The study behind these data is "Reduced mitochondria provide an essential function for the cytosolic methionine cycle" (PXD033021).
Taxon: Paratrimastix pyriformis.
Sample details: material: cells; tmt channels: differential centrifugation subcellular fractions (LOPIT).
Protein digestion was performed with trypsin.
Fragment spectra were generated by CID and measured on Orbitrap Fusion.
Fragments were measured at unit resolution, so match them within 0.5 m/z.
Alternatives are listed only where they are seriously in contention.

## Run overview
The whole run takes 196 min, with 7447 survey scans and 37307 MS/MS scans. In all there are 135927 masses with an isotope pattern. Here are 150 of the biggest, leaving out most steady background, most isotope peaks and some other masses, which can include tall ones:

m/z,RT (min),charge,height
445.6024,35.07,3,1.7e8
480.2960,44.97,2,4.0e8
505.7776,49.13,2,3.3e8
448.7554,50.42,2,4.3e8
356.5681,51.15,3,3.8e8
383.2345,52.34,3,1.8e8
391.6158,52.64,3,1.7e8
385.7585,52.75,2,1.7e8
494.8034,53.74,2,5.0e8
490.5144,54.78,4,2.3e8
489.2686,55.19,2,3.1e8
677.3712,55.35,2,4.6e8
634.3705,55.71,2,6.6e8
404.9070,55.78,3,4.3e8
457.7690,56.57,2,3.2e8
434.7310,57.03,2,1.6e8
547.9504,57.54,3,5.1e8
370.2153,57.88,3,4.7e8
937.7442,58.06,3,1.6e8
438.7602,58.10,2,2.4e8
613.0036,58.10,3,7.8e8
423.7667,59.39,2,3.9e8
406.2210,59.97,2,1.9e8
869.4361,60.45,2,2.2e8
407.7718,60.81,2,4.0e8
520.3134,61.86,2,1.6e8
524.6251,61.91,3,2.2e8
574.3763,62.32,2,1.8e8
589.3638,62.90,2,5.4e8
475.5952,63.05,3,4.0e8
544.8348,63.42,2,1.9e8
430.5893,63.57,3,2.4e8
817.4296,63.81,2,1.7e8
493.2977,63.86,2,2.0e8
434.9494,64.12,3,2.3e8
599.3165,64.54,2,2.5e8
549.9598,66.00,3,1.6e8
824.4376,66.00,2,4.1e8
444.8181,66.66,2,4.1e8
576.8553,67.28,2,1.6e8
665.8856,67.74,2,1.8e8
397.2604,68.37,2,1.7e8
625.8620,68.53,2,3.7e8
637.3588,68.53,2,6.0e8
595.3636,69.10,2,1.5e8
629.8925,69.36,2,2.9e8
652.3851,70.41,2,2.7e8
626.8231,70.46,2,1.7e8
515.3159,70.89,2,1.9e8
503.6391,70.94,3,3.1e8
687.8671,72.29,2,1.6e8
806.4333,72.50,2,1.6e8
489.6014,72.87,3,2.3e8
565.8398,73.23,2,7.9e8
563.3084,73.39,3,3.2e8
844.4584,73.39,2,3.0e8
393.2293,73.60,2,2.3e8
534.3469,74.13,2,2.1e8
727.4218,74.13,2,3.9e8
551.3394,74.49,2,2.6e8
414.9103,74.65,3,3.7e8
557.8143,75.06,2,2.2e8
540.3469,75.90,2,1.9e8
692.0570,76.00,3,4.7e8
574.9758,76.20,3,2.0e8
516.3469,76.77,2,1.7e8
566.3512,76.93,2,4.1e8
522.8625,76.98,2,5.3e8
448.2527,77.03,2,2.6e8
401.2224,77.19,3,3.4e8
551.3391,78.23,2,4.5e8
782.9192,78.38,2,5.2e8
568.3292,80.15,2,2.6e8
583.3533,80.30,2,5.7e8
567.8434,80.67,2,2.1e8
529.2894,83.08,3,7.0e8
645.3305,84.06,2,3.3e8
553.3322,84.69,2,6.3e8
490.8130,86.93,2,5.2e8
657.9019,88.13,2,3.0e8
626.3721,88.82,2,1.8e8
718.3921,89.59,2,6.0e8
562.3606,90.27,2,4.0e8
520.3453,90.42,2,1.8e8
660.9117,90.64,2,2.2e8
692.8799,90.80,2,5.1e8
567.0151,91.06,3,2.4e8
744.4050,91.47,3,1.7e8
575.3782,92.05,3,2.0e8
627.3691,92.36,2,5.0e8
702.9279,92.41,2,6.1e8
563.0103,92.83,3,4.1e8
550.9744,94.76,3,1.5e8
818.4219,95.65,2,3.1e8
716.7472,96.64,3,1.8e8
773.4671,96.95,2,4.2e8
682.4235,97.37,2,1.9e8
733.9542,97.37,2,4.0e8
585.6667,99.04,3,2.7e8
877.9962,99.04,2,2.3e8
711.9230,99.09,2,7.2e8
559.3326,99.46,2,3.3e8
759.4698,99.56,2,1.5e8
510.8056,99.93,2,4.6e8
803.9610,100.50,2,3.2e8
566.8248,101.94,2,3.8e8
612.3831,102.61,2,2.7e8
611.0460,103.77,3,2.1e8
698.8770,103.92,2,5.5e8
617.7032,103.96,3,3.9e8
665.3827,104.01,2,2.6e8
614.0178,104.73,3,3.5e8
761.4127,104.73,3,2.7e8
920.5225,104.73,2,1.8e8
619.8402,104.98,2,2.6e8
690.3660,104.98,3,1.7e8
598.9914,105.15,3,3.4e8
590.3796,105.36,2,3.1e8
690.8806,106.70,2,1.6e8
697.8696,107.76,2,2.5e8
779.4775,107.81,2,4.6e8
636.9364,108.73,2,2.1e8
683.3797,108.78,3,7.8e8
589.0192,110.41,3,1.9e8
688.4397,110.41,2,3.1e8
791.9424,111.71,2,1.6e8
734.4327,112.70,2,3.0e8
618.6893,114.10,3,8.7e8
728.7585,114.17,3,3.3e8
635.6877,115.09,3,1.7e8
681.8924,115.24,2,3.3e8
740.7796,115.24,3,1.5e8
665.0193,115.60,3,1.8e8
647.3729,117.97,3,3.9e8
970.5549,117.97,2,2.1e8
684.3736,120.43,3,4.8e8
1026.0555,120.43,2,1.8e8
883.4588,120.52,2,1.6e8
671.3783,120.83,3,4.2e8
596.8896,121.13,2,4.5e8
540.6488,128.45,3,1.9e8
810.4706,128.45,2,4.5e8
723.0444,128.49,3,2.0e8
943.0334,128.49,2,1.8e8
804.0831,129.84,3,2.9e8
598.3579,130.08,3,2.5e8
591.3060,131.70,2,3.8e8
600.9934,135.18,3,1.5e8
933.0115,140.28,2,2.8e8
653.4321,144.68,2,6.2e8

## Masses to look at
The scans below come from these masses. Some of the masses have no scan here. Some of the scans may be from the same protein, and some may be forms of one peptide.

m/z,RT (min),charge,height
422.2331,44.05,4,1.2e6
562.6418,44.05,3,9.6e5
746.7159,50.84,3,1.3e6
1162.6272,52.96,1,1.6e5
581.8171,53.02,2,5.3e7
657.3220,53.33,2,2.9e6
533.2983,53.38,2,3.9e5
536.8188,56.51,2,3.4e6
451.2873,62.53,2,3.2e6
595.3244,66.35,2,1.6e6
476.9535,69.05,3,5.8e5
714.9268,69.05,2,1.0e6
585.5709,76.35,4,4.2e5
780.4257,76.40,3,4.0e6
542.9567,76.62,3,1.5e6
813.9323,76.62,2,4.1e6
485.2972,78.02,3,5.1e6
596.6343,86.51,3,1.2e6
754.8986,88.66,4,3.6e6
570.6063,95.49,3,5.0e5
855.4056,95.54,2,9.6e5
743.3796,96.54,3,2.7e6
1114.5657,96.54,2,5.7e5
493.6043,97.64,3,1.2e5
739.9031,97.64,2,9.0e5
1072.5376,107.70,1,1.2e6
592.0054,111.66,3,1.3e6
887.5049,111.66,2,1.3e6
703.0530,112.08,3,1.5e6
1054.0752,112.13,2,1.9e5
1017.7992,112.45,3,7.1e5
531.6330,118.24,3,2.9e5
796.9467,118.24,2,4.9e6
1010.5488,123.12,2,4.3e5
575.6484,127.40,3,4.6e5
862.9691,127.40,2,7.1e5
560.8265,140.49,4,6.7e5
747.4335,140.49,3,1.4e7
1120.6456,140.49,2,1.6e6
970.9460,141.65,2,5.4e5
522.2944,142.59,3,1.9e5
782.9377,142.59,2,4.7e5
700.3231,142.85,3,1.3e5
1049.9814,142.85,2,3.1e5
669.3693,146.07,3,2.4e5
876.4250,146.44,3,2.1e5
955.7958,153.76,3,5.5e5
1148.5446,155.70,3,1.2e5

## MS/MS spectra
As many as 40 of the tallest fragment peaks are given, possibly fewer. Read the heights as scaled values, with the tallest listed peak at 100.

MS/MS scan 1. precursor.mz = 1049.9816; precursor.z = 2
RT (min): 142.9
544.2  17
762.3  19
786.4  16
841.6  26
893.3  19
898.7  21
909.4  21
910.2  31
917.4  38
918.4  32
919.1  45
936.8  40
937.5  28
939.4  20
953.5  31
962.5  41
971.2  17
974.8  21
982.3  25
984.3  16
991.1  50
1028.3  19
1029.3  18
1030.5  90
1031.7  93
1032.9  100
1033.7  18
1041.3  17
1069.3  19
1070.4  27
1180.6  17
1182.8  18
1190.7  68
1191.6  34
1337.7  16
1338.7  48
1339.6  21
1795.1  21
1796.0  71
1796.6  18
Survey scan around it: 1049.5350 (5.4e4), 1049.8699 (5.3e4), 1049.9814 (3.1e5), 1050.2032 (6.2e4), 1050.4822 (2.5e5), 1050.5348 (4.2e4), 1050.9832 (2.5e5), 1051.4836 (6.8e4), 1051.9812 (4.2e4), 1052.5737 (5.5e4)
Top candidate: [TMT6plex]-WQNQMLC[Carbamidomethyl]FNDDIQGT
Reliability: high, 99%
Other possibilities: none in contention
Peaks accounted for: 762.3 (y7), 909.4 (y8), 1069.3 (y9), 1182.8 (y10), 544.2 (b2), 786.4 (b4), 917.4 (b5), 1030.5 (b6), 1190.7 (b7), 1337.7 (b8), 1041.3 (precursor-H2O++), 1191.6 (b7 13C)

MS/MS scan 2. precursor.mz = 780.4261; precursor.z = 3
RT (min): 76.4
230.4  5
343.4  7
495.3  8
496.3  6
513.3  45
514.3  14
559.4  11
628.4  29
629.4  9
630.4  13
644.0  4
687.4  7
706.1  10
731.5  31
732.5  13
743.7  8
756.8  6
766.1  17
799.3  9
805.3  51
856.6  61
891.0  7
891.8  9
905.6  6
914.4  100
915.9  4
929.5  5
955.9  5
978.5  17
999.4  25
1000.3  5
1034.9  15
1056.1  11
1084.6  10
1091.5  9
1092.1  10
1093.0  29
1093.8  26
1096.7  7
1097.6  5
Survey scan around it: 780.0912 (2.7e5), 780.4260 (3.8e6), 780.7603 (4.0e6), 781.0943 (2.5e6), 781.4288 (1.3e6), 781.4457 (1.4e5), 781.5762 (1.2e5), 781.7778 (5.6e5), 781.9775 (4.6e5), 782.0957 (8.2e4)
Top candidate: [TMT6plex]-LSEATPPQK[TMT6plex]GEDDQLPR
Reliability: high, 99%
Other possibilities: none in contention
Peaks accounted for: 513.3 (y4), 628.4 (y5), 929.5 (y8), 644.0 (y9++), 805.3 (y12++), 891.0 (y14++), 999.4 (y16++), 343.4 (b1), 559.4 (b3), 630.4 (b4), 731.5 (b5), 706.1 (b9++), 799.3 (b11++), 856.6 (b12++), 914.4 (b13++), 978.5 (b14++), 1034.9 (b15++), 495.3 (y4-H2O), 514.3 (y4 13C), 629.4 (y5 13C), 732.5 (b5 13C)

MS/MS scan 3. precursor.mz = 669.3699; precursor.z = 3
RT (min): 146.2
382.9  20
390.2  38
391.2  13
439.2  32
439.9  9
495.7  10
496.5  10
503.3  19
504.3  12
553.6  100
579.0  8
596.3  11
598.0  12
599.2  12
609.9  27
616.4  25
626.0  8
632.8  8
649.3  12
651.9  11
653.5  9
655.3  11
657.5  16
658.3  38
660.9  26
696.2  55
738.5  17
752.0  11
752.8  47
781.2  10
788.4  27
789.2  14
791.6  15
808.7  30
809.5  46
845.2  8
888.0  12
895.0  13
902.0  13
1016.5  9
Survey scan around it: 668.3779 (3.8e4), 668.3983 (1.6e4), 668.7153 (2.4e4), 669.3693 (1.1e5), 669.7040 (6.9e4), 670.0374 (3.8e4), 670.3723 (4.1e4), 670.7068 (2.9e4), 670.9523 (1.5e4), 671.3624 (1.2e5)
Top candidate: [TMT6plex]-SHFYLLDIN[Deamidated]GLLGTGR
Reliability: fairly high, 95%
Other possibilities: none in contention
Peaks accounted for: 390.2 (y4), 503.3 (y5), 616.4 (y6), 788.4 (y8), 1016.5 (y10), 382.9 (b4++), 439.2 (b5++), 495.7 (b6++), 553.6 (b7++), 609.9 (b8++), 696.2 (b10++), 752.8 (b11++), 808.7 (b12++), 888.0 (b14++), 655.3 (y7-H2O), 658.3 (b9-H2O++), 391.2 (y4 13C)

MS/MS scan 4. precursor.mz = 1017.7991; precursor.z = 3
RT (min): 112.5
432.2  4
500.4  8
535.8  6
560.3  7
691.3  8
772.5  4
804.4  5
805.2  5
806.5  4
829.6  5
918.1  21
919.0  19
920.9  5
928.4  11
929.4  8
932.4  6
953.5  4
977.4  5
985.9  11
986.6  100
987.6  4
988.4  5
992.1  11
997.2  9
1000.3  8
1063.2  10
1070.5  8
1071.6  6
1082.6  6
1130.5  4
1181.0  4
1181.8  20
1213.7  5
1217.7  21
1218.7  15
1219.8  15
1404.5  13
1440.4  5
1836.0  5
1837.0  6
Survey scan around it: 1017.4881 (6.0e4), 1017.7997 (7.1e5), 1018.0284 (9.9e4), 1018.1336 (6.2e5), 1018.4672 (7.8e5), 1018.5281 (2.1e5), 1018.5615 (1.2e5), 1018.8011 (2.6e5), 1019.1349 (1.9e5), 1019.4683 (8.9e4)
Top candidate: [TMT6plex]-QAVEDGVAAM[Oxidation]PEGC[Carbamidomethyl]TNDEQLMQWAR
Reliability: fairly high, 90%
Other possibilities: none in contention
Peaks accounted for: 432.2 (y3), 560.3 (y4), 691.3 (y5), 804.4 (y6), 932.4 (y7), 918.1 (y15++), 772.5 (b5), 928.4 (b7), 1070.5 (b9), 535.8 (b9++), 1217.7 (b10), 1181.0 (b20++), 986.6 (b17-H2O++), 500.4 (b8++ or a3), 1071.6 (b9 13C), 1218.7 (b10 13C)

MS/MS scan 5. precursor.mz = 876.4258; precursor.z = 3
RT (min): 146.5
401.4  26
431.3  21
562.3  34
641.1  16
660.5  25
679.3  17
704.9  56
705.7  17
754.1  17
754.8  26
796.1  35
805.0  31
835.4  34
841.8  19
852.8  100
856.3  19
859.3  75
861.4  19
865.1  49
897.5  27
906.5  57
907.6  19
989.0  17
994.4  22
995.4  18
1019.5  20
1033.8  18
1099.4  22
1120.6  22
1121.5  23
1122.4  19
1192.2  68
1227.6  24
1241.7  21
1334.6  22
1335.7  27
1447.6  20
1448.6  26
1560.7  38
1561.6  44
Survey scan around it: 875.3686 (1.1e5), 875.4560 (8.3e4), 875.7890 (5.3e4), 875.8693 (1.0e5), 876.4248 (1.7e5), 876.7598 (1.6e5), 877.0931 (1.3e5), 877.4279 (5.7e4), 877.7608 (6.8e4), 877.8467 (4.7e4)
Top candidate: [TMT6plex]-C[Carbamidomethyl]FNDDIQGTGAVTLAC[Carbamidomethyl]LMNAAR
Reliability: fairly high, 90%
Other possibilities: none in contention
Peaks accounted for: 431.3 (y4), 562.3 (y5), 835.4 (y7), 906.5 (y8), 1019.5 (y9), 1120.6 (y10), 989.0 (y19++), 994.4 (b6), 641.1 (b9++), 704.9 (b11++), 754.8 (b12++), 805.0 (b13++), 861.4 (b14++), 1033.8 (b17++), 1099.4 (b18++), 865.1 (y17-H2O++), 796.1 (b13-H2O++), 907.6 (y8 13C)

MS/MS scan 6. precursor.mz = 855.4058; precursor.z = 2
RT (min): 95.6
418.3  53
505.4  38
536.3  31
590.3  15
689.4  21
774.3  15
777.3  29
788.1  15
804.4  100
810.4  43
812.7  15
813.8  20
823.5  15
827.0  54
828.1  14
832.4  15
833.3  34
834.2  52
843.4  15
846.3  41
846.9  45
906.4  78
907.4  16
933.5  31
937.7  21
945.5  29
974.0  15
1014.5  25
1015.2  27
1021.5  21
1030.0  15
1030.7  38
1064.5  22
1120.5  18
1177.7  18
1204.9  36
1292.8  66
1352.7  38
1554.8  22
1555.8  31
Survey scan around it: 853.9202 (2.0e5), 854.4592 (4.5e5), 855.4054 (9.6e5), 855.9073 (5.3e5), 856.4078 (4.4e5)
Top candidate: [TMT6plex]-QTMVDEMIDNER
Reliability: high, 99%
Other possibilities: none in contention
Peaks accounted for: 418.3 (y3), 777.3 (y6), 906.4 (y7), 1021.5 (y8), 1120.5 (y9), 1352.7 (y11), 590.3 (b3), 689.4 (b4), 804.4 (b5), 933.5 (b6), 1064.5 (b7), 1177.7 (b8), 846.9 (precursor-H2O++), 907.4 (y7 13C)

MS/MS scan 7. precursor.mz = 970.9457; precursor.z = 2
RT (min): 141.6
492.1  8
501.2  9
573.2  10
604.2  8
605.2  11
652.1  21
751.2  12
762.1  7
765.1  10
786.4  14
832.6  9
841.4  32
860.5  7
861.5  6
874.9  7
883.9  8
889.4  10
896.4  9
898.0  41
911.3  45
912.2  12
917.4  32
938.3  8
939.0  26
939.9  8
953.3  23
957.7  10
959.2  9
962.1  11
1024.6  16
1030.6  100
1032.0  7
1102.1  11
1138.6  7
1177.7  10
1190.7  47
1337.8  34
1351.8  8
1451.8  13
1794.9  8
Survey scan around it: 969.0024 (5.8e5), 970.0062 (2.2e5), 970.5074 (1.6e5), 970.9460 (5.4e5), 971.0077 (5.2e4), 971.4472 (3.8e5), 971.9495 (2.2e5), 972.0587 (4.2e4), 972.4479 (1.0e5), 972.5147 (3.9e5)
Against scan 1, the neutral mass is about 158.07 Da lighter. Shared peaks include scan 1's b4, b5, b6, b7 and b8. Shifted by that mass: scan 1's y7 to 604.2 (y5 here), y8 to 751.2 (y6 here), y9 to 911.3 (y7 here), y10 to 1024.6 (y8 here).
Top candidate: [TMT6plex]-WQNQMLC[Carbamidomethyl]FNDDIQ
Reliability: high, 99%
Other possibilities: none in contention
Peaks accounted for: 604.2 (y5), 751.2 (y6), 911.3 (y7), 1024.6 (y8), 786.4 (b4), 917.4 (b5), 1030.6 (b6), 1190.7 (b7), 1337.8 (b8), 1451.8 (b9), 1794.9 (b12), 1138.6 (y9-NH3), 889.4 (a5), 962.1 (precursor-H2O++), 912.2 (y7 13C)

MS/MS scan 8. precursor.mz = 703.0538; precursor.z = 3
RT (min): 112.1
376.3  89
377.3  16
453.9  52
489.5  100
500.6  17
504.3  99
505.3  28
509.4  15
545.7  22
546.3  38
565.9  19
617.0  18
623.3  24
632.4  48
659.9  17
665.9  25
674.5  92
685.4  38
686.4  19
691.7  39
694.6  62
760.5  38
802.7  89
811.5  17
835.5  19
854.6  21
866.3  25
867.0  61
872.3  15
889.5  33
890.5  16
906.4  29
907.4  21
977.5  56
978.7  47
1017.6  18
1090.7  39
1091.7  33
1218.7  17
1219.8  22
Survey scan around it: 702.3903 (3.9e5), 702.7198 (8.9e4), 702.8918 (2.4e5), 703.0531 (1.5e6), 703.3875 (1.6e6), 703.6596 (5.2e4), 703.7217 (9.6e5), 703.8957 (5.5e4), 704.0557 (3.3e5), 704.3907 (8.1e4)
Top candidate: [TMT6plex]-AEELYAALQEQQQK[TMT6plex]
Reliability: high, 99%
Other possibilities: none in contention
Peaks accounted for: 376.3 (y1), 504.3 (y2), 632.4 (y3), 760.5 (y4), 889.5 (y5), 1017.6 (y6), 509.4 (y6++), 565.9 (y7++), 835.5 (b5), 906.4 (b6), 977.5 (b7), 489.5 (b7++), 1090.7 (b8), 546.3 (b8++), 1218.7 (b9), 674.5 (b10++), 802.7 (b12++), 866.3 (b13++), 377.3 (y1 13C), 505.3 (y2 13C), 890.5 (y5 13C), 907.4 (b6 13C), 1091.7 (b8 13C)

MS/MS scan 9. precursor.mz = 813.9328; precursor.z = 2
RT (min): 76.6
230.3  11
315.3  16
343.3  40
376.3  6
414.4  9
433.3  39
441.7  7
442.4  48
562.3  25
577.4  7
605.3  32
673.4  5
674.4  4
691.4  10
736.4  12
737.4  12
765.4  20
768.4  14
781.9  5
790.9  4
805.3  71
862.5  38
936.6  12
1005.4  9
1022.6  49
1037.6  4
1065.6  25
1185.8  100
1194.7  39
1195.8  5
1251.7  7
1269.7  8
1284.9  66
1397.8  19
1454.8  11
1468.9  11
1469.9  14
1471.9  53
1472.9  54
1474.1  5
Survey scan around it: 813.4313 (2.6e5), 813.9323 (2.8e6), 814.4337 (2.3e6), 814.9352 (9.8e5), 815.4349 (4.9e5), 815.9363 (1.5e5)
Top candidate: [TMT6plex]-LVYC[Carbamidomethyl]GNEEGK[TMT6plex]
Reliability: high, 99%
Other possibilities: none in contention
Peaks accounted for: 376.3 (y1), 433.3 (y2), 562.3 (y3), 691.4 (y4), 862.5 (y6), 1022.6 (y7), 1185.8 (y8), 1284.9 (y9), 343.3 (b1), 442.4 (b2), 605.3 (b3), 765.4 (b4), 936.6 (b6), 1065.6 (b7), 1194.7 (b8), 1251.7 (b9), 673.4 (y4-H2O), 1005.4 (y7-NH3), 315.3 (a1), 414.4 (a2), 577.4 (a3), 737.4 (a4), 1037.6 (a7), 805.3 (precursor-H2O++), 1195.8 (b8 13C)

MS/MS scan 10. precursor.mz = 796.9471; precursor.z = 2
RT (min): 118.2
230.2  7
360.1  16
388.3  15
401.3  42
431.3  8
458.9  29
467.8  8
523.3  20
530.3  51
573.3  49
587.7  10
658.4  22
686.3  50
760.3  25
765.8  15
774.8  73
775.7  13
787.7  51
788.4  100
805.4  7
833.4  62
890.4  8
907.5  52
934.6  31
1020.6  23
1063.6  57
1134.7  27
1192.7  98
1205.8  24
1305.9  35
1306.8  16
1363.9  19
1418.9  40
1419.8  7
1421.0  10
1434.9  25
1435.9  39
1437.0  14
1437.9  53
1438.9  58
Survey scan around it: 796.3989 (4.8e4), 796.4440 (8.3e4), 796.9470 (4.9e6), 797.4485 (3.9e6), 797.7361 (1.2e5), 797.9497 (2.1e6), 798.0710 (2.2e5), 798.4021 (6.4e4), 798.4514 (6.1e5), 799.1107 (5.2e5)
Top candidate: [TMT6plex]-GTANLFTEEILR
Reliability: high, 99%
Other possibilities: none in contention
Peaks accounted for: 401.3 (y3), 530.3 (y4), 760.3 (y6), 907.5 (y7), 1020.6 (y8), 1134.7 (y9), 1205.8 (y10), 388.3 (b2), 573.3 (b4), 686.3 (b5), 833.4 (b6), 934.6 (b7), 1063.6 (b8), 1192.7 (b9), 1305.9 (b10), 1418.9 (b11), 890.4 (y7-NH3), 360.1 (a2), 431.3 (a3), 658.4 (a5), 805.4 (a6), 788.4 (precursor-H2O++), 1419.8 (b11 13C)

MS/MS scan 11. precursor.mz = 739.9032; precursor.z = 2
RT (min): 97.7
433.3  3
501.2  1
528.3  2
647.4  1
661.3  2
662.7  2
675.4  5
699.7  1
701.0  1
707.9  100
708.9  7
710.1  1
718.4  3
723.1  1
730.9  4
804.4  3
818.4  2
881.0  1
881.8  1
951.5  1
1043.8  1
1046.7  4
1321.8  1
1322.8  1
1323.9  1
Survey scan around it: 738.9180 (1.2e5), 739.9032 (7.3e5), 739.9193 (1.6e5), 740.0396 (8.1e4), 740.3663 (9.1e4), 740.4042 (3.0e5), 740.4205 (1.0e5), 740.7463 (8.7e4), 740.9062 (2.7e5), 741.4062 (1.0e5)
Top candidate: [TMT6plex]-GQLFPSLANM[Oxidation]R
Reliability: fairly high, 90%
Other possibilities: none in contention
Peaks accounted for: 804.4 (y7), 528.3 (b3), 675.4 (b4), 1046.7 (y9-H2O), 730.9 (precursor-H2O++)

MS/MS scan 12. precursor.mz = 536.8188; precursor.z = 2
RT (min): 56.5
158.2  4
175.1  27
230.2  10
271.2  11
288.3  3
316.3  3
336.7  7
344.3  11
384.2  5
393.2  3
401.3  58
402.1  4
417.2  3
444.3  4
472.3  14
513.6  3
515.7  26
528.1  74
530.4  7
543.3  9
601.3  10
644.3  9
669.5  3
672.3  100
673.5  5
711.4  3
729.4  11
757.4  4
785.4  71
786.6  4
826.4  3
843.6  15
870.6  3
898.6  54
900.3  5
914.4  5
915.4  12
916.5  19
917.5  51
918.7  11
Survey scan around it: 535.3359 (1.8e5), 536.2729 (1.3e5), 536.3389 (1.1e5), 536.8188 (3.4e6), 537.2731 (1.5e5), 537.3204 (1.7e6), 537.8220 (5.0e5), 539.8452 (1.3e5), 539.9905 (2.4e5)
Top candidate: [TMT6plex]-NQAELLR
Reliability: high, 98%
Other possibilities: none in contention
Peaks accounted for: 175.1 (y1), 288.3 (y2), 401.3 (y3), 530.4 (y4), 601.3 (y5), 729.4 (y6), 344.3 (b1), 472.3 (b2), 543.3 (b3), 672.3 (b4), 785.4 (b5), 898.6 (b6), 158.2 (y1-NH3), 271.2 (y2-NH3), 384.2 (y3-NH3), 711.4 (y6-H2O), 316.3 (a1), 444.3 (a2), 757.4 (a5), 870.6 (a6), 528.1 (precursor-H2O++), 673.5 (b4 13C), 786.6 (b5 13C)

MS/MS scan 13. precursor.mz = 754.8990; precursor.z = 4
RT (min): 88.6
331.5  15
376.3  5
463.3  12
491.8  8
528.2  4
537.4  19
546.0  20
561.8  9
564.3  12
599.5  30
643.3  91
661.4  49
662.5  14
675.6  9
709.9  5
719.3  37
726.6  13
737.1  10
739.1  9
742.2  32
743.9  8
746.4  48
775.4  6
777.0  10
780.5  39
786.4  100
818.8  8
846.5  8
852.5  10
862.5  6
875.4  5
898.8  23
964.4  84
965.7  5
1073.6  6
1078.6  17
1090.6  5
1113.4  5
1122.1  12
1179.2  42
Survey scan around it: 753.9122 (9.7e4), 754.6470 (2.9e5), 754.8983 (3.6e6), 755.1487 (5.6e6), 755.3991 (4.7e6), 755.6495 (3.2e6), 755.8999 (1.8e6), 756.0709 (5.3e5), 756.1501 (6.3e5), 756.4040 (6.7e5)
Top candidate: [TMT6plex]-EVC[Carbamidomethyl]AHC[Carbamidomethyl]EK[TMT6plex]PLIMPMSNPTSK[TMT6plex]
Reliability: high, 99%
Other possibilities: none in contention
Peaks accounted for: 376.3 (y1), 463.3 (y2), 564.3 (y3), 661.4 (y4), 331.5 (y4++), 775.4 (y5), 862.5 (y6), 1090.6 (y8), 546.0 (y8++), 777.0 (y16+++), 737.1 (b8++), 561.8 (b10+++), 898.8 (b11++), 599.5 (b11+++), 964.4 (b12++), 643.3 (b12+++), 675.6 (b13+++), 719.3 (b14+++), 786.4 (b16+++), 818.8 (b17+++), 852.5 (b18+++), 1073.6 (y8-NH3), 662.5 (y4 13C)

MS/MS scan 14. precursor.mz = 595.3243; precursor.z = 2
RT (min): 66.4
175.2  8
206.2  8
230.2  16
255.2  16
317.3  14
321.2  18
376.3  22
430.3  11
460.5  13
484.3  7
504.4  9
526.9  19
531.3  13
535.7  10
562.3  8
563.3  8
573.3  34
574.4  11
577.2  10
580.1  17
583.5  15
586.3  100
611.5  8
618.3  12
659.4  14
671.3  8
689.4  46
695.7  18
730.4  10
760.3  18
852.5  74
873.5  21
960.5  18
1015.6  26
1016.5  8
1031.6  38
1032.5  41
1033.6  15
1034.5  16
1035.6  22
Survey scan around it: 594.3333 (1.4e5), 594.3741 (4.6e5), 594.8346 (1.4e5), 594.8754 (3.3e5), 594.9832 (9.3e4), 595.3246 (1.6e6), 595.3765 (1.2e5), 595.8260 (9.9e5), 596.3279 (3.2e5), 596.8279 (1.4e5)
Top candidate: [TMT6plex]-SLTSAYYR
Reliability: high, 98%
Other possibilities: none in contention
Peaks accounted for: 175.2 (y1), 659.4 (y5), 760.3 (y6), 873.5 (y7), 317.3 (b1), 430.3 (b2), 531.3 (b3), 618.3 (b4), 689.4 (b5), 852.5 (b6), 1015.6 (b7), 484.3 (y3-NH3), 671.3 (b5-H2O), 321.2 (y2-NH3 or y5-H2O++), 586.3 (precursor-H2O++), 1016.5 (b7 13C)

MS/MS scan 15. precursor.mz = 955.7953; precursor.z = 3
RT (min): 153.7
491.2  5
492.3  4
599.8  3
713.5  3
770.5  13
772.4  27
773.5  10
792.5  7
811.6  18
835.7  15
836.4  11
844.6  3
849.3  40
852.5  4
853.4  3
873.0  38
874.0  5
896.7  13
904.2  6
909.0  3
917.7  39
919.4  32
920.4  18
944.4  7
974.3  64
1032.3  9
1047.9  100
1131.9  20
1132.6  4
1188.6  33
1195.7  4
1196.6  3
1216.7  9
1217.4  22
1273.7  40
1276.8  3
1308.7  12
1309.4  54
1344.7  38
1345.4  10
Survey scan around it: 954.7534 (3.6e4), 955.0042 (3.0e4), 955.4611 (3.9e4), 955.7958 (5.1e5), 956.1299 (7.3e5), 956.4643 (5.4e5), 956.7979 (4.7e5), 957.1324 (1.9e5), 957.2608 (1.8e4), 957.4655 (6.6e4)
Top candidate: [TMT6plex]-DGHTLVGNQC[Carbamidomethyl]NNMYIFPALGLAAC[Carbamidomethyl]
Reliability: high, 99%
Other possibilities: none in contention
Peaks accounted for: 491.2 (y5), 772.4 (y8), 919.4 (y9), 1032.3 (y10), 1195.7 (y11), 852.5 (b6), 713.5 (b11++), 770.5 (b12++), 835.7 (b13++), 917.7 (b14++), 974.3 (b15++), 1047.9 (b16++), 1131.9 (b18++), 1216.7 (b20++), 1308.7 (b22++), 773.5 (y8 13C), 920.4 (y9 13C), 1196.6 (y11 13C)

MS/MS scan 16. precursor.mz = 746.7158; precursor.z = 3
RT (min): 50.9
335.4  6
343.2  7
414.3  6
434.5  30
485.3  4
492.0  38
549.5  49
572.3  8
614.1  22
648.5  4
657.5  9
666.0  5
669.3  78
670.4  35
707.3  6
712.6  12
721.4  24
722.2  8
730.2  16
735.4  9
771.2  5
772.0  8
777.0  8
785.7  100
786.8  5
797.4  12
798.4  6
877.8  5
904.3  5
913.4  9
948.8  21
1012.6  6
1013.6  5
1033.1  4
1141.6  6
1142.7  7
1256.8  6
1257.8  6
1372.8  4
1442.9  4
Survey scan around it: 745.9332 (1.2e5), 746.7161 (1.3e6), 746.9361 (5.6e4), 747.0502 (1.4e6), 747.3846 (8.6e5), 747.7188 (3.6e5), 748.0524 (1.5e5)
Top candidate: [TMT6plex]-RPVVADDDESQQPSAAPAR
Reliability: high, 99%
Other possibilities: none in contention
Peaks accounted for: 343.2 (y3), 414.3 (y4), 485.3 (y5), 572.3 (y6), 669.3 (y7), 335.4 (y7++), 797.4 (y8), 1012.6 (y10), 1141.6 (y11), 434.5 (b6++), 492.0 (b7++), 549.5 (b8++), 614.1 (b9++), 657.5 (b10++), 721.4 (b11++), 785.7 (b12++), 913.4 (b15++), 948.8 (b16++), 648.5 (b10-H2O++), 712.6 (b11-H2O++), 670.4 (y7 13C), 798.4 (y8 13C)

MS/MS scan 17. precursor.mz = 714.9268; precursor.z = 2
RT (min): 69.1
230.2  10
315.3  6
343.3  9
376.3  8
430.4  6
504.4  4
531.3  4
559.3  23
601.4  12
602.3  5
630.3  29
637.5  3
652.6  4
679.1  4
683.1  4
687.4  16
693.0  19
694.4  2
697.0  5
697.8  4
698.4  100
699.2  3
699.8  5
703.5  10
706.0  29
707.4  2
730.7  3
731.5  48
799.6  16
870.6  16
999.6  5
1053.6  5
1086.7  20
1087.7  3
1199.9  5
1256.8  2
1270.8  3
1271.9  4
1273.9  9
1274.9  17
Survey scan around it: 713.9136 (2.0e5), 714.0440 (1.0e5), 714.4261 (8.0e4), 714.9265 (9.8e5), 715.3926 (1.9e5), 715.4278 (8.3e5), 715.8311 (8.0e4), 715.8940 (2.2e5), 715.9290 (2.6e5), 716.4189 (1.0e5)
Relative to scan 2, the neutral mass is about 910.42 Da lighter. The peaks in common include scan 2's b1, b3, b4 and b5.
Top candidate: [TMT6plex]-LSEATPPQK[TMT6plex]
Reliability: high, 99%
Other possibilities: none in contention
Peaks accounted for: 376.3 (y1), 504.4 (y2), 601.4 (y3), 698.4 (y4), 799.6 (y5), 870.6 (y6), 999.6 (y7), 1086.7 (y8), 343.3 (b1), 430.4 (b2), 559.3 (b3), 630.3 (b4), 731.5 (b5), 1053.6 (b8), 315.3 (a1), 531.3 (a3), 703.5 (a5), 706.0 (precursor-H2O++), 602.3 (y3 13C), 699.2 (y4 13C), 1087.7 (y8 13C)

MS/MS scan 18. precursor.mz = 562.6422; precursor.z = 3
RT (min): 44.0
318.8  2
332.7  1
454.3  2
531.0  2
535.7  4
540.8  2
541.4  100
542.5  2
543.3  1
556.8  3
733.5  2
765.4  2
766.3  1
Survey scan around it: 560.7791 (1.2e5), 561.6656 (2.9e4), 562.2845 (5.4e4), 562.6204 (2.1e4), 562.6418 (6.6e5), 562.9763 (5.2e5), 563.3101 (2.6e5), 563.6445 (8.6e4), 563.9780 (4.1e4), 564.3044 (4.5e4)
Top candidate: [TMT6plex]-SHPLYM[Oxidation]GLNRPR
Reliability: fairly high, 90%
Other possibilities: none in contention
Peaks accounted for: 556.8 (precursor-H2O+++)

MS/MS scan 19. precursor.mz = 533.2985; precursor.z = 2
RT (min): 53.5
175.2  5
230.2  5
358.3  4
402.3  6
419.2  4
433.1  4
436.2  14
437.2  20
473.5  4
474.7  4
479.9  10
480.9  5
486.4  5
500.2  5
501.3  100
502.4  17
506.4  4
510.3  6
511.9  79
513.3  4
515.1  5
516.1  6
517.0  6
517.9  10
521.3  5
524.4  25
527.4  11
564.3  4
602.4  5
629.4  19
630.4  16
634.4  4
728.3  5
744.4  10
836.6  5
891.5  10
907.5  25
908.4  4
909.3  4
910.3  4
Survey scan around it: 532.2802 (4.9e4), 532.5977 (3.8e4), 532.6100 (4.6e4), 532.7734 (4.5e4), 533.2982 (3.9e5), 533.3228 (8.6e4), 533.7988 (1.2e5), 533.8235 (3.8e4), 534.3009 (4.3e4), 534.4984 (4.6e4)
Top candidate: unknown

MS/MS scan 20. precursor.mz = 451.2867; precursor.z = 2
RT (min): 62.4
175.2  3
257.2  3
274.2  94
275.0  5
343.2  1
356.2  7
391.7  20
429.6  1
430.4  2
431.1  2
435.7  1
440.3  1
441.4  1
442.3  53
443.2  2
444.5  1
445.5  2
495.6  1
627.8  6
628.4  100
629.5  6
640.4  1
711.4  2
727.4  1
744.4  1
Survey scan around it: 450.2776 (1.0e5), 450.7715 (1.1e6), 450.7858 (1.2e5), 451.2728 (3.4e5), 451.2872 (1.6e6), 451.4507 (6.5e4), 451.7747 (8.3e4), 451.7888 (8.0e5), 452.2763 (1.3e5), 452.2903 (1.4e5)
Top candidate: unidentified

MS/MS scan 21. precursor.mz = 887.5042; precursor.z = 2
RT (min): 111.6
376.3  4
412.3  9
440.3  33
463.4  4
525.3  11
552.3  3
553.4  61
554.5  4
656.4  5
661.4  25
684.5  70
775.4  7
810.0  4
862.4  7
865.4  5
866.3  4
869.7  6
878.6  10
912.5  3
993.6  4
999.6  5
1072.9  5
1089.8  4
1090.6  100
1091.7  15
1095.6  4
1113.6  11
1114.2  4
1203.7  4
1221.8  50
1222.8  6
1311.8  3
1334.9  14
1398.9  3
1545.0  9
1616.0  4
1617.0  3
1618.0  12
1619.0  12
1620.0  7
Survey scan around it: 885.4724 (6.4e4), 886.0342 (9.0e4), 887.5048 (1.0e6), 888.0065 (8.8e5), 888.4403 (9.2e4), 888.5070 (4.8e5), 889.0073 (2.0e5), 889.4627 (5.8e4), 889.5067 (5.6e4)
Relative to scan 13, this peptide measures about 1242.57 Da lighter. Shared peaks include that scan's y1, y2, y4, y5, y6 and y8.
Top candidate: [TMT6plex]-PLIMPMSNPTSK[TMT6plex]
Reliability: high, 99%
Other possibilities: none in contention
Peaks accounted for: 376.3 (y1), 463.4 (y2), 661.4 (y4), 775.4 (y5), 862.4 (y6), 993.6 (y7), 1090.6 (y8), 1221.8 (y9), 1334.9 (y10), 440.3 (b2), 553.4 (b3), 684.5 (b4), 912.5 (b6), 999.6 (b7), 1113.6 (b8), 1311.8 (b10), 1398.9 (b11), 1203.7 (y9-H2O), 1095.6 (b8-H2O), 412.3 (a2), 525.3 (a3), 656.4 (a4), 878.6 (precursor-H2O++), 554.5 (b3 13C), 1091.7 (y8 13C), 1222.8 (y9 13C)

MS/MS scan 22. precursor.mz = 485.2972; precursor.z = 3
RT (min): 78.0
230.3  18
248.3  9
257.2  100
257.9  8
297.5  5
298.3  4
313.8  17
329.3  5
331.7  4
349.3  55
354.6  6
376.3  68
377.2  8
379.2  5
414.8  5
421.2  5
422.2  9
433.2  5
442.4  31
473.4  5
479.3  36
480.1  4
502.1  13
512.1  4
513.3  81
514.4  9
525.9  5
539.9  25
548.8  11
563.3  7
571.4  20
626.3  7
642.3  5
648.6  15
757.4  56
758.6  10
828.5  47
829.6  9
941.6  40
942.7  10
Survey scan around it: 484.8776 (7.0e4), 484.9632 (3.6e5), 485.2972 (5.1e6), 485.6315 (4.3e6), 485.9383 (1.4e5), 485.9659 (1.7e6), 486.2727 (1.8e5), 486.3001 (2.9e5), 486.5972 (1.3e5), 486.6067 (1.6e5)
Top candidate: [TMT6plex]-VIEADALHK[TMT6plex]
Reliability: high, 99%
Other possibilities: none in contention
Peaks accounted for: 376.3 (y1), 513.3 (y2), 257.2 (y2++), 626.3 (y3), 313.8 (y3++), 349.3 (y4++), 442.4 (y6++), 563.3 (y8++), 329.3 (b1), 571.4 (b3), 642.3 (b4), 757.4 (b5), 379.2 (b5++), 828.5 (b6), 414.8 (b6++), 941.6 (b7), 539.9 (b8++), 433.2 (y6-H2O++), 479.3 (precursor-H2O+++), 377.2 (y1 13C), 514.4 (y2 13C), 829.6 (b6 13C), 942.7 (b7 13C)

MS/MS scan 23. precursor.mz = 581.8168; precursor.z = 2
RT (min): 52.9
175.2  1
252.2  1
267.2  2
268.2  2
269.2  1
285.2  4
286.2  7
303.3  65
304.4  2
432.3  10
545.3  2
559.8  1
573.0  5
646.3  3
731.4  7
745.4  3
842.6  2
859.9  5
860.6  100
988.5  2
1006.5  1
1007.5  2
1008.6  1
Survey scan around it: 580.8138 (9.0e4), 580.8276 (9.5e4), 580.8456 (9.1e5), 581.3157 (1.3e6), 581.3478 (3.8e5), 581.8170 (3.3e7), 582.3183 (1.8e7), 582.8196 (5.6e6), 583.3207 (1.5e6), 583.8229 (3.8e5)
Top candidate: [TMT6plex]-SDLTVDQR
Reliability: high, 99%
Other possibilities: none in contention
Peaks accounted for: 175.2 (y1), 303.3 (y2), 731.4 (y6), 432.3 (b2), 545.3 (b3), 646.3 (b4), 745.4 (b5), 860.6 (b6), 988.5 (b7), 285.2 (y2-H2O), 286.2 (y2-NH3), 573.0 (precursor-H2O++)

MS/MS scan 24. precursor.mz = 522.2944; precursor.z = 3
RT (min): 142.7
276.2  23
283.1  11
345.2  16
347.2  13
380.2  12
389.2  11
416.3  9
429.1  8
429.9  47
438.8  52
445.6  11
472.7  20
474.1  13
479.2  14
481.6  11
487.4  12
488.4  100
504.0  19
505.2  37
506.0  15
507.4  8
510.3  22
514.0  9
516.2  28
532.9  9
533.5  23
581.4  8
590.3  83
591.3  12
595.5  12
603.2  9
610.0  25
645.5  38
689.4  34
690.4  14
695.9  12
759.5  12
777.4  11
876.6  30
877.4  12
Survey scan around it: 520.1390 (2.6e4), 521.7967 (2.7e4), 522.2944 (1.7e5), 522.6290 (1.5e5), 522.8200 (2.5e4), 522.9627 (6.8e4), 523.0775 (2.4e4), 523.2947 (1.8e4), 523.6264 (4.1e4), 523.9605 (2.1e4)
Top candidate: [TMT6plex]-AFIESVVGWATR
Reliability: high, 99%
Other possibilities: none in contention
Peaks accounted for: 276.2 (y2), 347.2 (y3), 590.3 (y5), 689.4 (y6), 345.2 (y6++), 777.4 (b5), 876.6 (b6), 488.4 (b7++), 610.0 (b9++), 645.5 (b10++), 695.9 (b11++), 759.5 (b5-H2O), 429.9 (b6-H2O++), 479.2 (b7-H2O++), 591.3 (y5 13C), 877.4 (b6 13C)

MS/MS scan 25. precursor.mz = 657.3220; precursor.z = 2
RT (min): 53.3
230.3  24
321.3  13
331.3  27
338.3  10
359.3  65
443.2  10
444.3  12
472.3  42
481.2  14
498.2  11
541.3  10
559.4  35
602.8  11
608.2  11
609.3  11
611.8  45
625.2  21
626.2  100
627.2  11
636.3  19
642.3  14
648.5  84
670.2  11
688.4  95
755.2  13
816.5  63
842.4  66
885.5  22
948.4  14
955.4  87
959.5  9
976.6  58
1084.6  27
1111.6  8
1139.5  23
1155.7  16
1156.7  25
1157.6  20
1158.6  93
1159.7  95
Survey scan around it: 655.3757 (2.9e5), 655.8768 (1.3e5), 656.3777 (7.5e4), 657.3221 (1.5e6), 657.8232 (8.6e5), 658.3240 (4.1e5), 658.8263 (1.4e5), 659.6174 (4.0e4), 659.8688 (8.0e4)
Top candidate: [TMT6plex]-ELSEQC[Carbamidomethyl]YR
Reliability: high, 99%
Other possibilities: none in contention
Peaks accounted for: 338.3 (y2), 498.2 (y3), 626.2 (y4), 755.2 (y5), 842.4 (y6), 955.4 (y7), 359.3 (b1), 472.3 (b2), 559.4 (b3), 688.4 (b4), 816.5 (b5), 976.6 (b6), 1139.5 (b7), 481.2 (y3-NH3), 541.3 (b3-H2O), 959.5 (b6-NH3), 331.3 (a1), 444.3 (a2), 648.5 (precursor-H2O++), 627.2 (y4 13C)

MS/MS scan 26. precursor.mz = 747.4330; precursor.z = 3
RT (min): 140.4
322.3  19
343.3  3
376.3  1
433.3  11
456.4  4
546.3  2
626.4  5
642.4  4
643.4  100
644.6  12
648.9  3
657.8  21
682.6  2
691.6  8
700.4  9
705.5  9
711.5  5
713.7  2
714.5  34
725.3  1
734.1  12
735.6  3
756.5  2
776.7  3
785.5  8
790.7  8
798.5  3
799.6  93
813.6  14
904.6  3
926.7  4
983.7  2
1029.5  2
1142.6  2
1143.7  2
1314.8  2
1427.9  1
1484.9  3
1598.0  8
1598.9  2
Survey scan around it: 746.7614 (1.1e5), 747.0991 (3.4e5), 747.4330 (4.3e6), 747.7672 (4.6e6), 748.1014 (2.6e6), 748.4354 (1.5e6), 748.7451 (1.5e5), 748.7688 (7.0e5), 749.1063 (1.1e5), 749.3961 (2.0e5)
Top candidate: [TMT6plex]-ILGLGDQGC[Carbamidomethyl]NGIGIPIGK[TMT6plex]
Reliability: high, 99%
Other possibilities: none in contention
Peaks accounted for: 376.3 (y1), 433.3 (y2), 546.3 (y3), 643.4 (y4), 322.3 (y4++), 756.5 (y5), 813.6 (y6), 343.3 (b1), 456.4 (b2), 798.5 (b6), 1143.7 (b9), 714.5 (b12++), 1484.9 (b13), 1598.0 (b14), 799.6 (b14++), 904.6 (b16++), 705.5 (b12-H2O++), 734.1 (b13-H2O++), 790.7 (b14-H2O++), 657.8 (b11++ or y11++), 644.6 (y4 13C), 1598.9 (b14 13C)

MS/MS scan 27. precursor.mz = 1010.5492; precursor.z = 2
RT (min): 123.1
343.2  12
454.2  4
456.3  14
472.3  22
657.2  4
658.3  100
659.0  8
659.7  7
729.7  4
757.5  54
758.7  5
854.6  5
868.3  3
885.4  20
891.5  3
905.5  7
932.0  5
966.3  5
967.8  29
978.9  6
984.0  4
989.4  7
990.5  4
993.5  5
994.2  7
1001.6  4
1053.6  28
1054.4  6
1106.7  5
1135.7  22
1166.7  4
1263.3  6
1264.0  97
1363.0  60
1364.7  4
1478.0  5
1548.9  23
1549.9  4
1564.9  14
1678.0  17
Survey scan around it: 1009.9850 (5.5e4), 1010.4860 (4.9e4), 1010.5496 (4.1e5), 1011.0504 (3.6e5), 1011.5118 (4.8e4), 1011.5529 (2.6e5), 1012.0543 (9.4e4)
Top candidate: [TMT6plex]-LLSDVPLPAPGSGDEPAR
Reliability: high, 99%
Other possibilities: none in contention
Peaks accounted for: 472.3 (y4), 885.4 (y9), 1053.6 (y11), 1166.7 (y12), 1264.0 (y13), 1363.0 (y14), 1478.0 (y15), 1564.9 (y16), 456.3 (b2), 658.3 (b4), 757.5 (b5), 854.6 (b6), 967.8 (b7), 1135.7 (b9), 1548.9 (b14), 454.2 (y4-H2O), 868.3 (y9-NH3), 343.2 (y3 or b1), 1678.0 (y17 or b15), 1001.6 (precursor-H2O++), 1549.9 (b14 13C)

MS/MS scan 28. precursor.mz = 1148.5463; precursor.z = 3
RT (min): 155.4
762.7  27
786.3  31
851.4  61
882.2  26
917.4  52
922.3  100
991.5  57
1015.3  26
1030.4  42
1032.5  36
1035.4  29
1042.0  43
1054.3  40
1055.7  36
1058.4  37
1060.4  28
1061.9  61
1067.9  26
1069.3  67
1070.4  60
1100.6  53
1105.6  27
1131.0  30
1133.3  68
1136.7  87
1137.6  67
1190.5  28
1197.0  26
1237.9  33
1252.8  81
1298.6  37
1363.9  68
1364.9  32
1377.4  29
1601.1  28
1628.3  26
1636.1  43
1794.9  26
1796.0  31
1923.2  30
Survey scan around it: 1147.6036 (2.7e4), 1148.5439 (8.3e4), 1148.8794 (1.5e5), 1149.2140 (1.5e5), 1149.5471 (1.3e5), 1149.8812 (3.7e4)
Relative to scan 1, the neutral mass is about 1344.67 Da heavier. The peaks in common include that scan's b4, b5, b6 and b7.
Top candidate: [TMT6plex]-WQNQMLC[Carbamidomethyl]FNDDIQGTGAVTLAC[Carbamidomethyl]LM[Oxidation]NAAR
Reliability: fairly high, 90%
Other possibilities: none in contention
Peaks accounted for: 851.4 (y7), 922.3 (y8), 1035.4 (y9), 1136.7 (y10), 1363.9 (y13), 882.2 (y17++), 1054.3 (y20++), 786.3 (b4), 917.4 (b5), 1030.4 (b6), 1190.5 (b7), 1794.9 (b12), 1069.3 (b16++), 1377.4 (b22++), 1060.4 (b16-H2O++), 1252.8 (b20-H2O++), 1137.6 (y10 13C), 1364.9 (y13 13C), 1796.0 (b12 13C)

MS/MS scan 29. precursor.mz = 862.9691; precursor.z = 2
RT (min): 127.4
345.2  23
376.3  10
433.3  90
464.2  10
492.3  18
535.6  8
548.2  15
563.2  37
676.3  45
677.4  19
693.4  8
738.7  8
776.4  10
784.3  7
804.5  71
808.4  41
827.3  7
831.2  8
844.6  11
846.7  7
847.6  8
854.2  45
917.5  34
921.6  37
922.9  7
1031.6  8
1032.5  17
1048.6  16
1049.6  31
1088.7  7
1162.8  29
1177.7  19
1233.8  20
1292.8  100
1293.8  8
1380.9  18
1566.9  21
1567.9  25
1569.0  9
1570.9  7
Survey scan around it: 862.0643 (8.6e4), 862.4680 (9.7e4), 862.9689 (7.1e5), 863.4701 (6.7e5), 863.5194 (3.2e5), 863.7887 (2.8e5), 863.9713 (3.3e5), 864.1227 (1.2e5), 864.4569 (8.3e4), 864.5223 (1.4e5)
Top candidate: [TMT6plex]-DFALQLMEDGK[TMT6plex]
Reliability: high, 99%
Other possibilities: none in contention
Peaks accounted for: 376.3 (y1), 433.3 (y2), 548.2 (y3), 677.4 (y4), 808.4 (y5), 921.6 (y6), 1049.6 (y7), 1233.8 (y9), 1380.9 (y10), 345.2 (b1), 492.3 (b2), 563.2 (b3), 676.3 (b4), 804.5 (b5), 917.5 (b6), 1048.6 (b7), 1177.7 (b8), 1292.8 (b9), 1032.5 (y7-NH3), 464.2 (a2), 1031.6 (b7-NH3 or y7-H2O), 854.2 (precursor-H2O++), 1293.8 (b9 13C)

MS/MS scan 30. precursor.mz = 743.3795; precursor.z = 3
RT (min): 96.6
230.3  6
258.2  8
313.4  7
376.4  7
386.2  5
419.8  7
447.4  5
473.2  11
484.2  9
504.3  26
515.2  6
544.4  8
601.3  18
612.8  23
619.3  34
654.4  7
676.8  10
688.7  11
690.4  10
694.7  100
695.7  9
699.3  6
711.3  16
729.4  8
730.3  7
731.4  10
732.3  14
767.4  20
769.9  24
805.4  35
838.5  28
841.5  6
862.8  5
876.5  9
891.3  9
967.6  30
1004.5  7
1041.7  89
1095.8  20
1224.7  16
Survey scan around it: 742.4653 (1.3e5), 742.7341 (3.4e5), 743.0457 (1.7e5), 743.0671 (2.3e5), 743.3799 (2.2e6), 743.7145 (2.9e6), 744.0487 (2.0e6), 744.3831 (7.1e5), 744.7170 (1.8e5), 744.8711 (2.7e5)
Top candidate: [TMT6plex]-YFNIAEQEQEGADK[TMT6plex]Q
Reliability: high, 99%
Other possibilities: none in contention
Peaks accounted for: 504.3 (y2), 619.3 (y3), 690.4 (y4), 876.5 (y6), 1004.5 (y7), 731.4 (y11++), 654.4 (b3), 767.4 (b4), 838.5 (b5), 419.8 (b5++), 967.6 (b6), 1224.7 (b8), 612.8 (b8++), 676.8 (b9++), 769.9 (b11++), 805.4 (b12++), 862.8 (b13++), 1041.7 (b14++), 601.3 (y3-H2O), 729.4 (y5-H2O), 732.3 (b10-H2O++)

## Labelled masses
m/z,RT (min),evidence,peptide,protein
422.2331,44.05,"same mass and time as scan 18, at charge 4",[TMT6plex]-SHPLYM[Oxidation]GLNRPR,Malic enzyme (A0ABQ8UD51)
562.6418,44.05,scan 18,[TMT6plex]-SHPLYM[Oxidation]GLNRPR,Malic enzyme (A0ABQ8UD51)
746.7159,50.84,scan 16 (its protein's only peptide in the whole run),[TMT6plex]-RPVVADDDESQQPSAAPAR,protein-serine/threonine phosphatase (A0ABQ8UDQ0) (rests on one peptide)
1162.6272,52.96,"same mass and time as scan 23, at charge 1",[TMT6plex]-SDLTVDQR,Malic enzyme (A0ABQ8UD51)
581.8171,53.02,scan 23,[TMT6plex]-SDLTVDQR,Malic enzyme (A0ABQ8UD51)
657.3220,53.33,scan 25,[TMT6plex]-ELSEQC[Carbamidomethyl]YR,RNA helicase (A0ABQ8U823)
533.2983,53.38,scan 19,not assigned,-
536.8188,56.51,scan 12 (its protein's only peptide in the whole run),[TMT6plex]-NQAELLR,Uncharacterized protein (A0ABQ8UU90) (rests on one peptide)
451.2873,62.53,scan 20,not assigned,-
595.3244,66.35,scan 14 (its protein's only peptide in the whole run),[TMT6plex]-SLTSAYYR,Ras-related protein Rab-36 (A0ABQ8UPF0) (rests on one peptide)
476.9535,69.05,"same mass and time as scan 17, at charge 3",[TMT6plex]-LSEATPPQK[TMT6plex],Uncharacterized protein (A0ABQ8UHS6)
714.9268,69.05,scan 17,[TMT6plex]-LSEATPPQK[TMT6plex],Uncharacterized protein (A0ABQ8UHS6)
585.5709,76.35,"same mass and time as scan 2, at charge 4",[TMT6plex]-LSEATPPQK[TMT6plex]GEDDQLPR,Uncharacterized protein (A0ABQ8UHS6)
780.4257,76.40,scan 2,[TMT6plex]-LSEATPPQK[TMT6plex]GEDDQLPR,Uncharacterized protein (A0ABQ8UHS6)
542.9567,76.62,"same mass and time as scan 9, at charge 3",[TMT6plex]-LVYC[Carbamidomethyl]GNEEGK[TMT6plex],RNA helicase (A0ABQ8U823)
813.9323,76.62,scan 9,[TMT6plex]-LVYC[Carbamidomethyl]GNEEGK[TMT6plex],RNA helicase (A0ABQ8U823)
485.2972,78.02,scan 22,[TMT6plex]-VIEADALHK[TMT6plex],Guanylate-binding protein 2 (A0ABQ8ULM7)
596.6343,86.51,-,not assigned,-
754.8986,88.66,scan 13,[TMT6plex]-EVC[Carbamidomethyl]AHC[Carbamidomethyl]EK[TMT6plex]PLIMPMSNPTSK[TMT6plex],Malic enzyme (A0ABQ8UD51)
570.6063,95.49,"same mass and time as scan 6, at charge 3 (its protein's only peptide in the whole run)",[TMT6plex]-QTMVDEMIDNER,Fcf2 pre-rRNA processing protein (A0ABQ8UIQ9) (rests on one peptide)
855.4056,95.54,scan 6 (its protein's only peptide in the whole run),[TMT6plex]-QTMVDEMIDNER,Fcf2 pre-rRNA processing protein (A0ABQ8UIQ9) (rests on one peptide)
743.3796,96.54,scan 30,[TMT6plex]-YFNIAEQEQEGADK[TMT6plex]Q,Large ribosomal subunit protein eL22 (A0ABQ8UVK2)
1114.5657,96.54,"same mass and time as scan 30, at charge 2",[TMT6plex]-YFNIAEQEQEGADK[TMT6plex]Q,Large ribosomal subunit protein eL22 (A0ABQ8UVK2)
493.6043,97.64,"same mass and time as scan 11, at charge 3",[TMT6plex]-GQLFPSLANM[Oxidation]R,Malic enzyme (A0ABQ8UD51)
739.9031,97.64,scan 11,[TMT6plex]-GQLFPSLANM[Oxidation]R,Malic enzyme (A0ABQ8UD51)
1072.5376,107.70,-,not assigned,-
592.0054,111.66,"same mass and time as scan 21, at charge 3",[TMT6plex]-PLIMPMSNPTSK[TMT6plex],Malic enzyme (A0ABQ8UD51)
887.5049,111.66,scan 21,[TMT6plex]-PLIMPMSNPTSK[TMT6plex],Malic enzyme (A0ABQ8UD51)
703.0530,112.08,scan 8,[TMT6plex]-AEELYAALQEQQQK[TMT6plex],RNA helicase (A0ABQ8U823)
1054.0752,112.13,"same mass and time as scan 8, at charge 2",[TMT6plex]-AEELYAALQEQQQK[TMT6plex],RNA helicase (A0ABQ8U823)
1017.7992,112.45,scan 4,[TMT6plex]-QAVEDGVAAM[Oxidation]PEGC[Carbamidomethyl]TNDEQLMQWAR,Malic enzyme (A0ABQ8UD51)
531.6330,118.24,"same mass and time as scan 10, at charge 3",[TMT6plex]-GTANLFTEEILR,Malic enzyme (A0ABQ8UD51)
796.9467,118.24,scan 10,[TMT6plex]-GTANLFTEEILR,Malic enzyme (A0ABQ8UD51)
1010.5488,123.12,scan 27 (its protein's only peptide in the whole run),[TMT6plex]-LLSDVPLPAPGSGDEPAR,Calpain catalytic domain-containing protein (A0ABQ8UQ48) (rests on one peptide)
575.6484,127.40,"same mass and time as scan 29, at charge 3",[TMT6plex]-DFALQLMEDGK[TMT6plex],Guanylate-binding protein 2 (A0ABQ8ULM7)
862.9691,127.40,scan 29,[TMT6plex]-DFALQLMEDGK[TMT6plex],Guanylate-binding protein 2 (A0ABQ8ULM7)
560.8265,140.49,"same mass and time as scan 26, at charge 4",[TMT6plex]-ILGLGDQGC[Carbamidomethyl]NGIGIPIGK[TMT6plex],Malic enzyme (A0ABQ8UD51)
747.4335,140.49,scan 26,[TMT6plex]-ILGLGDQGC[Carbamidomethyl]NGIGIPIGK[TMT6plex],Malic enzyme (A0ABQ8UD51)
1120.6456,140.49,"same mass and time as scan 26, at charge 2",[TMT6plex]-ILGLGDQGC[Carbamidomethyl]NGIGIPIGK[TMT6plex],Malic enzyme (A0ABQ8UD51)
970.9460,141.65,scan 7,[TMT6plex]-WQNQMLC[Carbamidomethyl]FNDDIQ,Malic enzyme (A0ABQ8UD51)
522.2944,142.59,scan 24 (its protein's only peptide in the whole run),[TMT6plex]-AFIESVVGWATR,Sugar O-acetyltransferase (A0ABQ8URL5) (rests on one peptide)
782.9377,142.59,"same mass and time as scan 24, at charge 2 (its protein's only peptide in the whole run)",[TMT6plex]-AFIESVVGWATR,Sugar O-acetyltransferase (A0ABQ8URL5) (rests on one peptide)
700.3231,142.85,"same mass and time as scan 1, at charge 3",[TMT6plex]-WQNQMLC[Carbamidomethyl]FNDDIQGT,Malic enzyme (A0ABQ8UD51)
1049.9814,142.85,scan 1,[TMT6plex]-WQNQMLC[Carbamidomethyl]FNDDIQGT,Malic enzyme (A0ABQ8UD51)
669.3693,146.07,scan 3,[TMT6plex]-SHFYLLDIN[Deamidated]GLLGTGR,Malic enzyme (A0ABQ8UD51)
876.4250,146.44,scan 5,[TMT6plex]-C[Carbamidomethyl]FNDDIQGTGAVTLAC[Carbamidomethyl]LMNAAR,Malic enzyme (A0ABQ8UD51)
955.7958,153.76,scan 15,[TMT6plex]-DGHTLVGNQC[Carbamidomethyl]NNMYIFPALGLAAC[Carbamidomethyl],Malic enzyme (A0ABQ8UD51)
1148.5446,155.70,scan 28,[TMT6plex]-WQNQMLC[Carbamidomethyl]FNDDIQGTGAVTLAC[Carbamidomethyl]LM[Oxidation]NAAR,Malic enzyme (A0ABQ8UD51)

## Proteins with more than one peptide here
- Scans 1, 3, 4, 5, 7, 10, 11, 13, 15, 18, 21, 23, 26 and 28: 14 peptides of Malic enzyme (PAPYR_8487, A0ABQ8UD51). These scans cover residues 88-105, 136-147, 190-217, 262-285, 315-346, 376-399, 430-440 and 453-477 of its 487 residues.
- Scans 2 and 17: 2 peptides of Uncharacterized protein (PAPYR_7800, A0ABQ8UHS6). These scans cover residues 4-20 of its 67 residues.
- Scans 8, 9 and 25: 3 peptides of RNA helicase (PAPYR_12712, A0ABQ8U823). These scans cover residues 187-194, 324-333 and 362-375 of its 730 residues.
- Scans 22 and 29: 2 peptides of Guanylate-binding protein 2 (PAPYR_4649, A0ABQ8ULM7). These scans cover residues 203-213 and 389-397 of its 611 residues.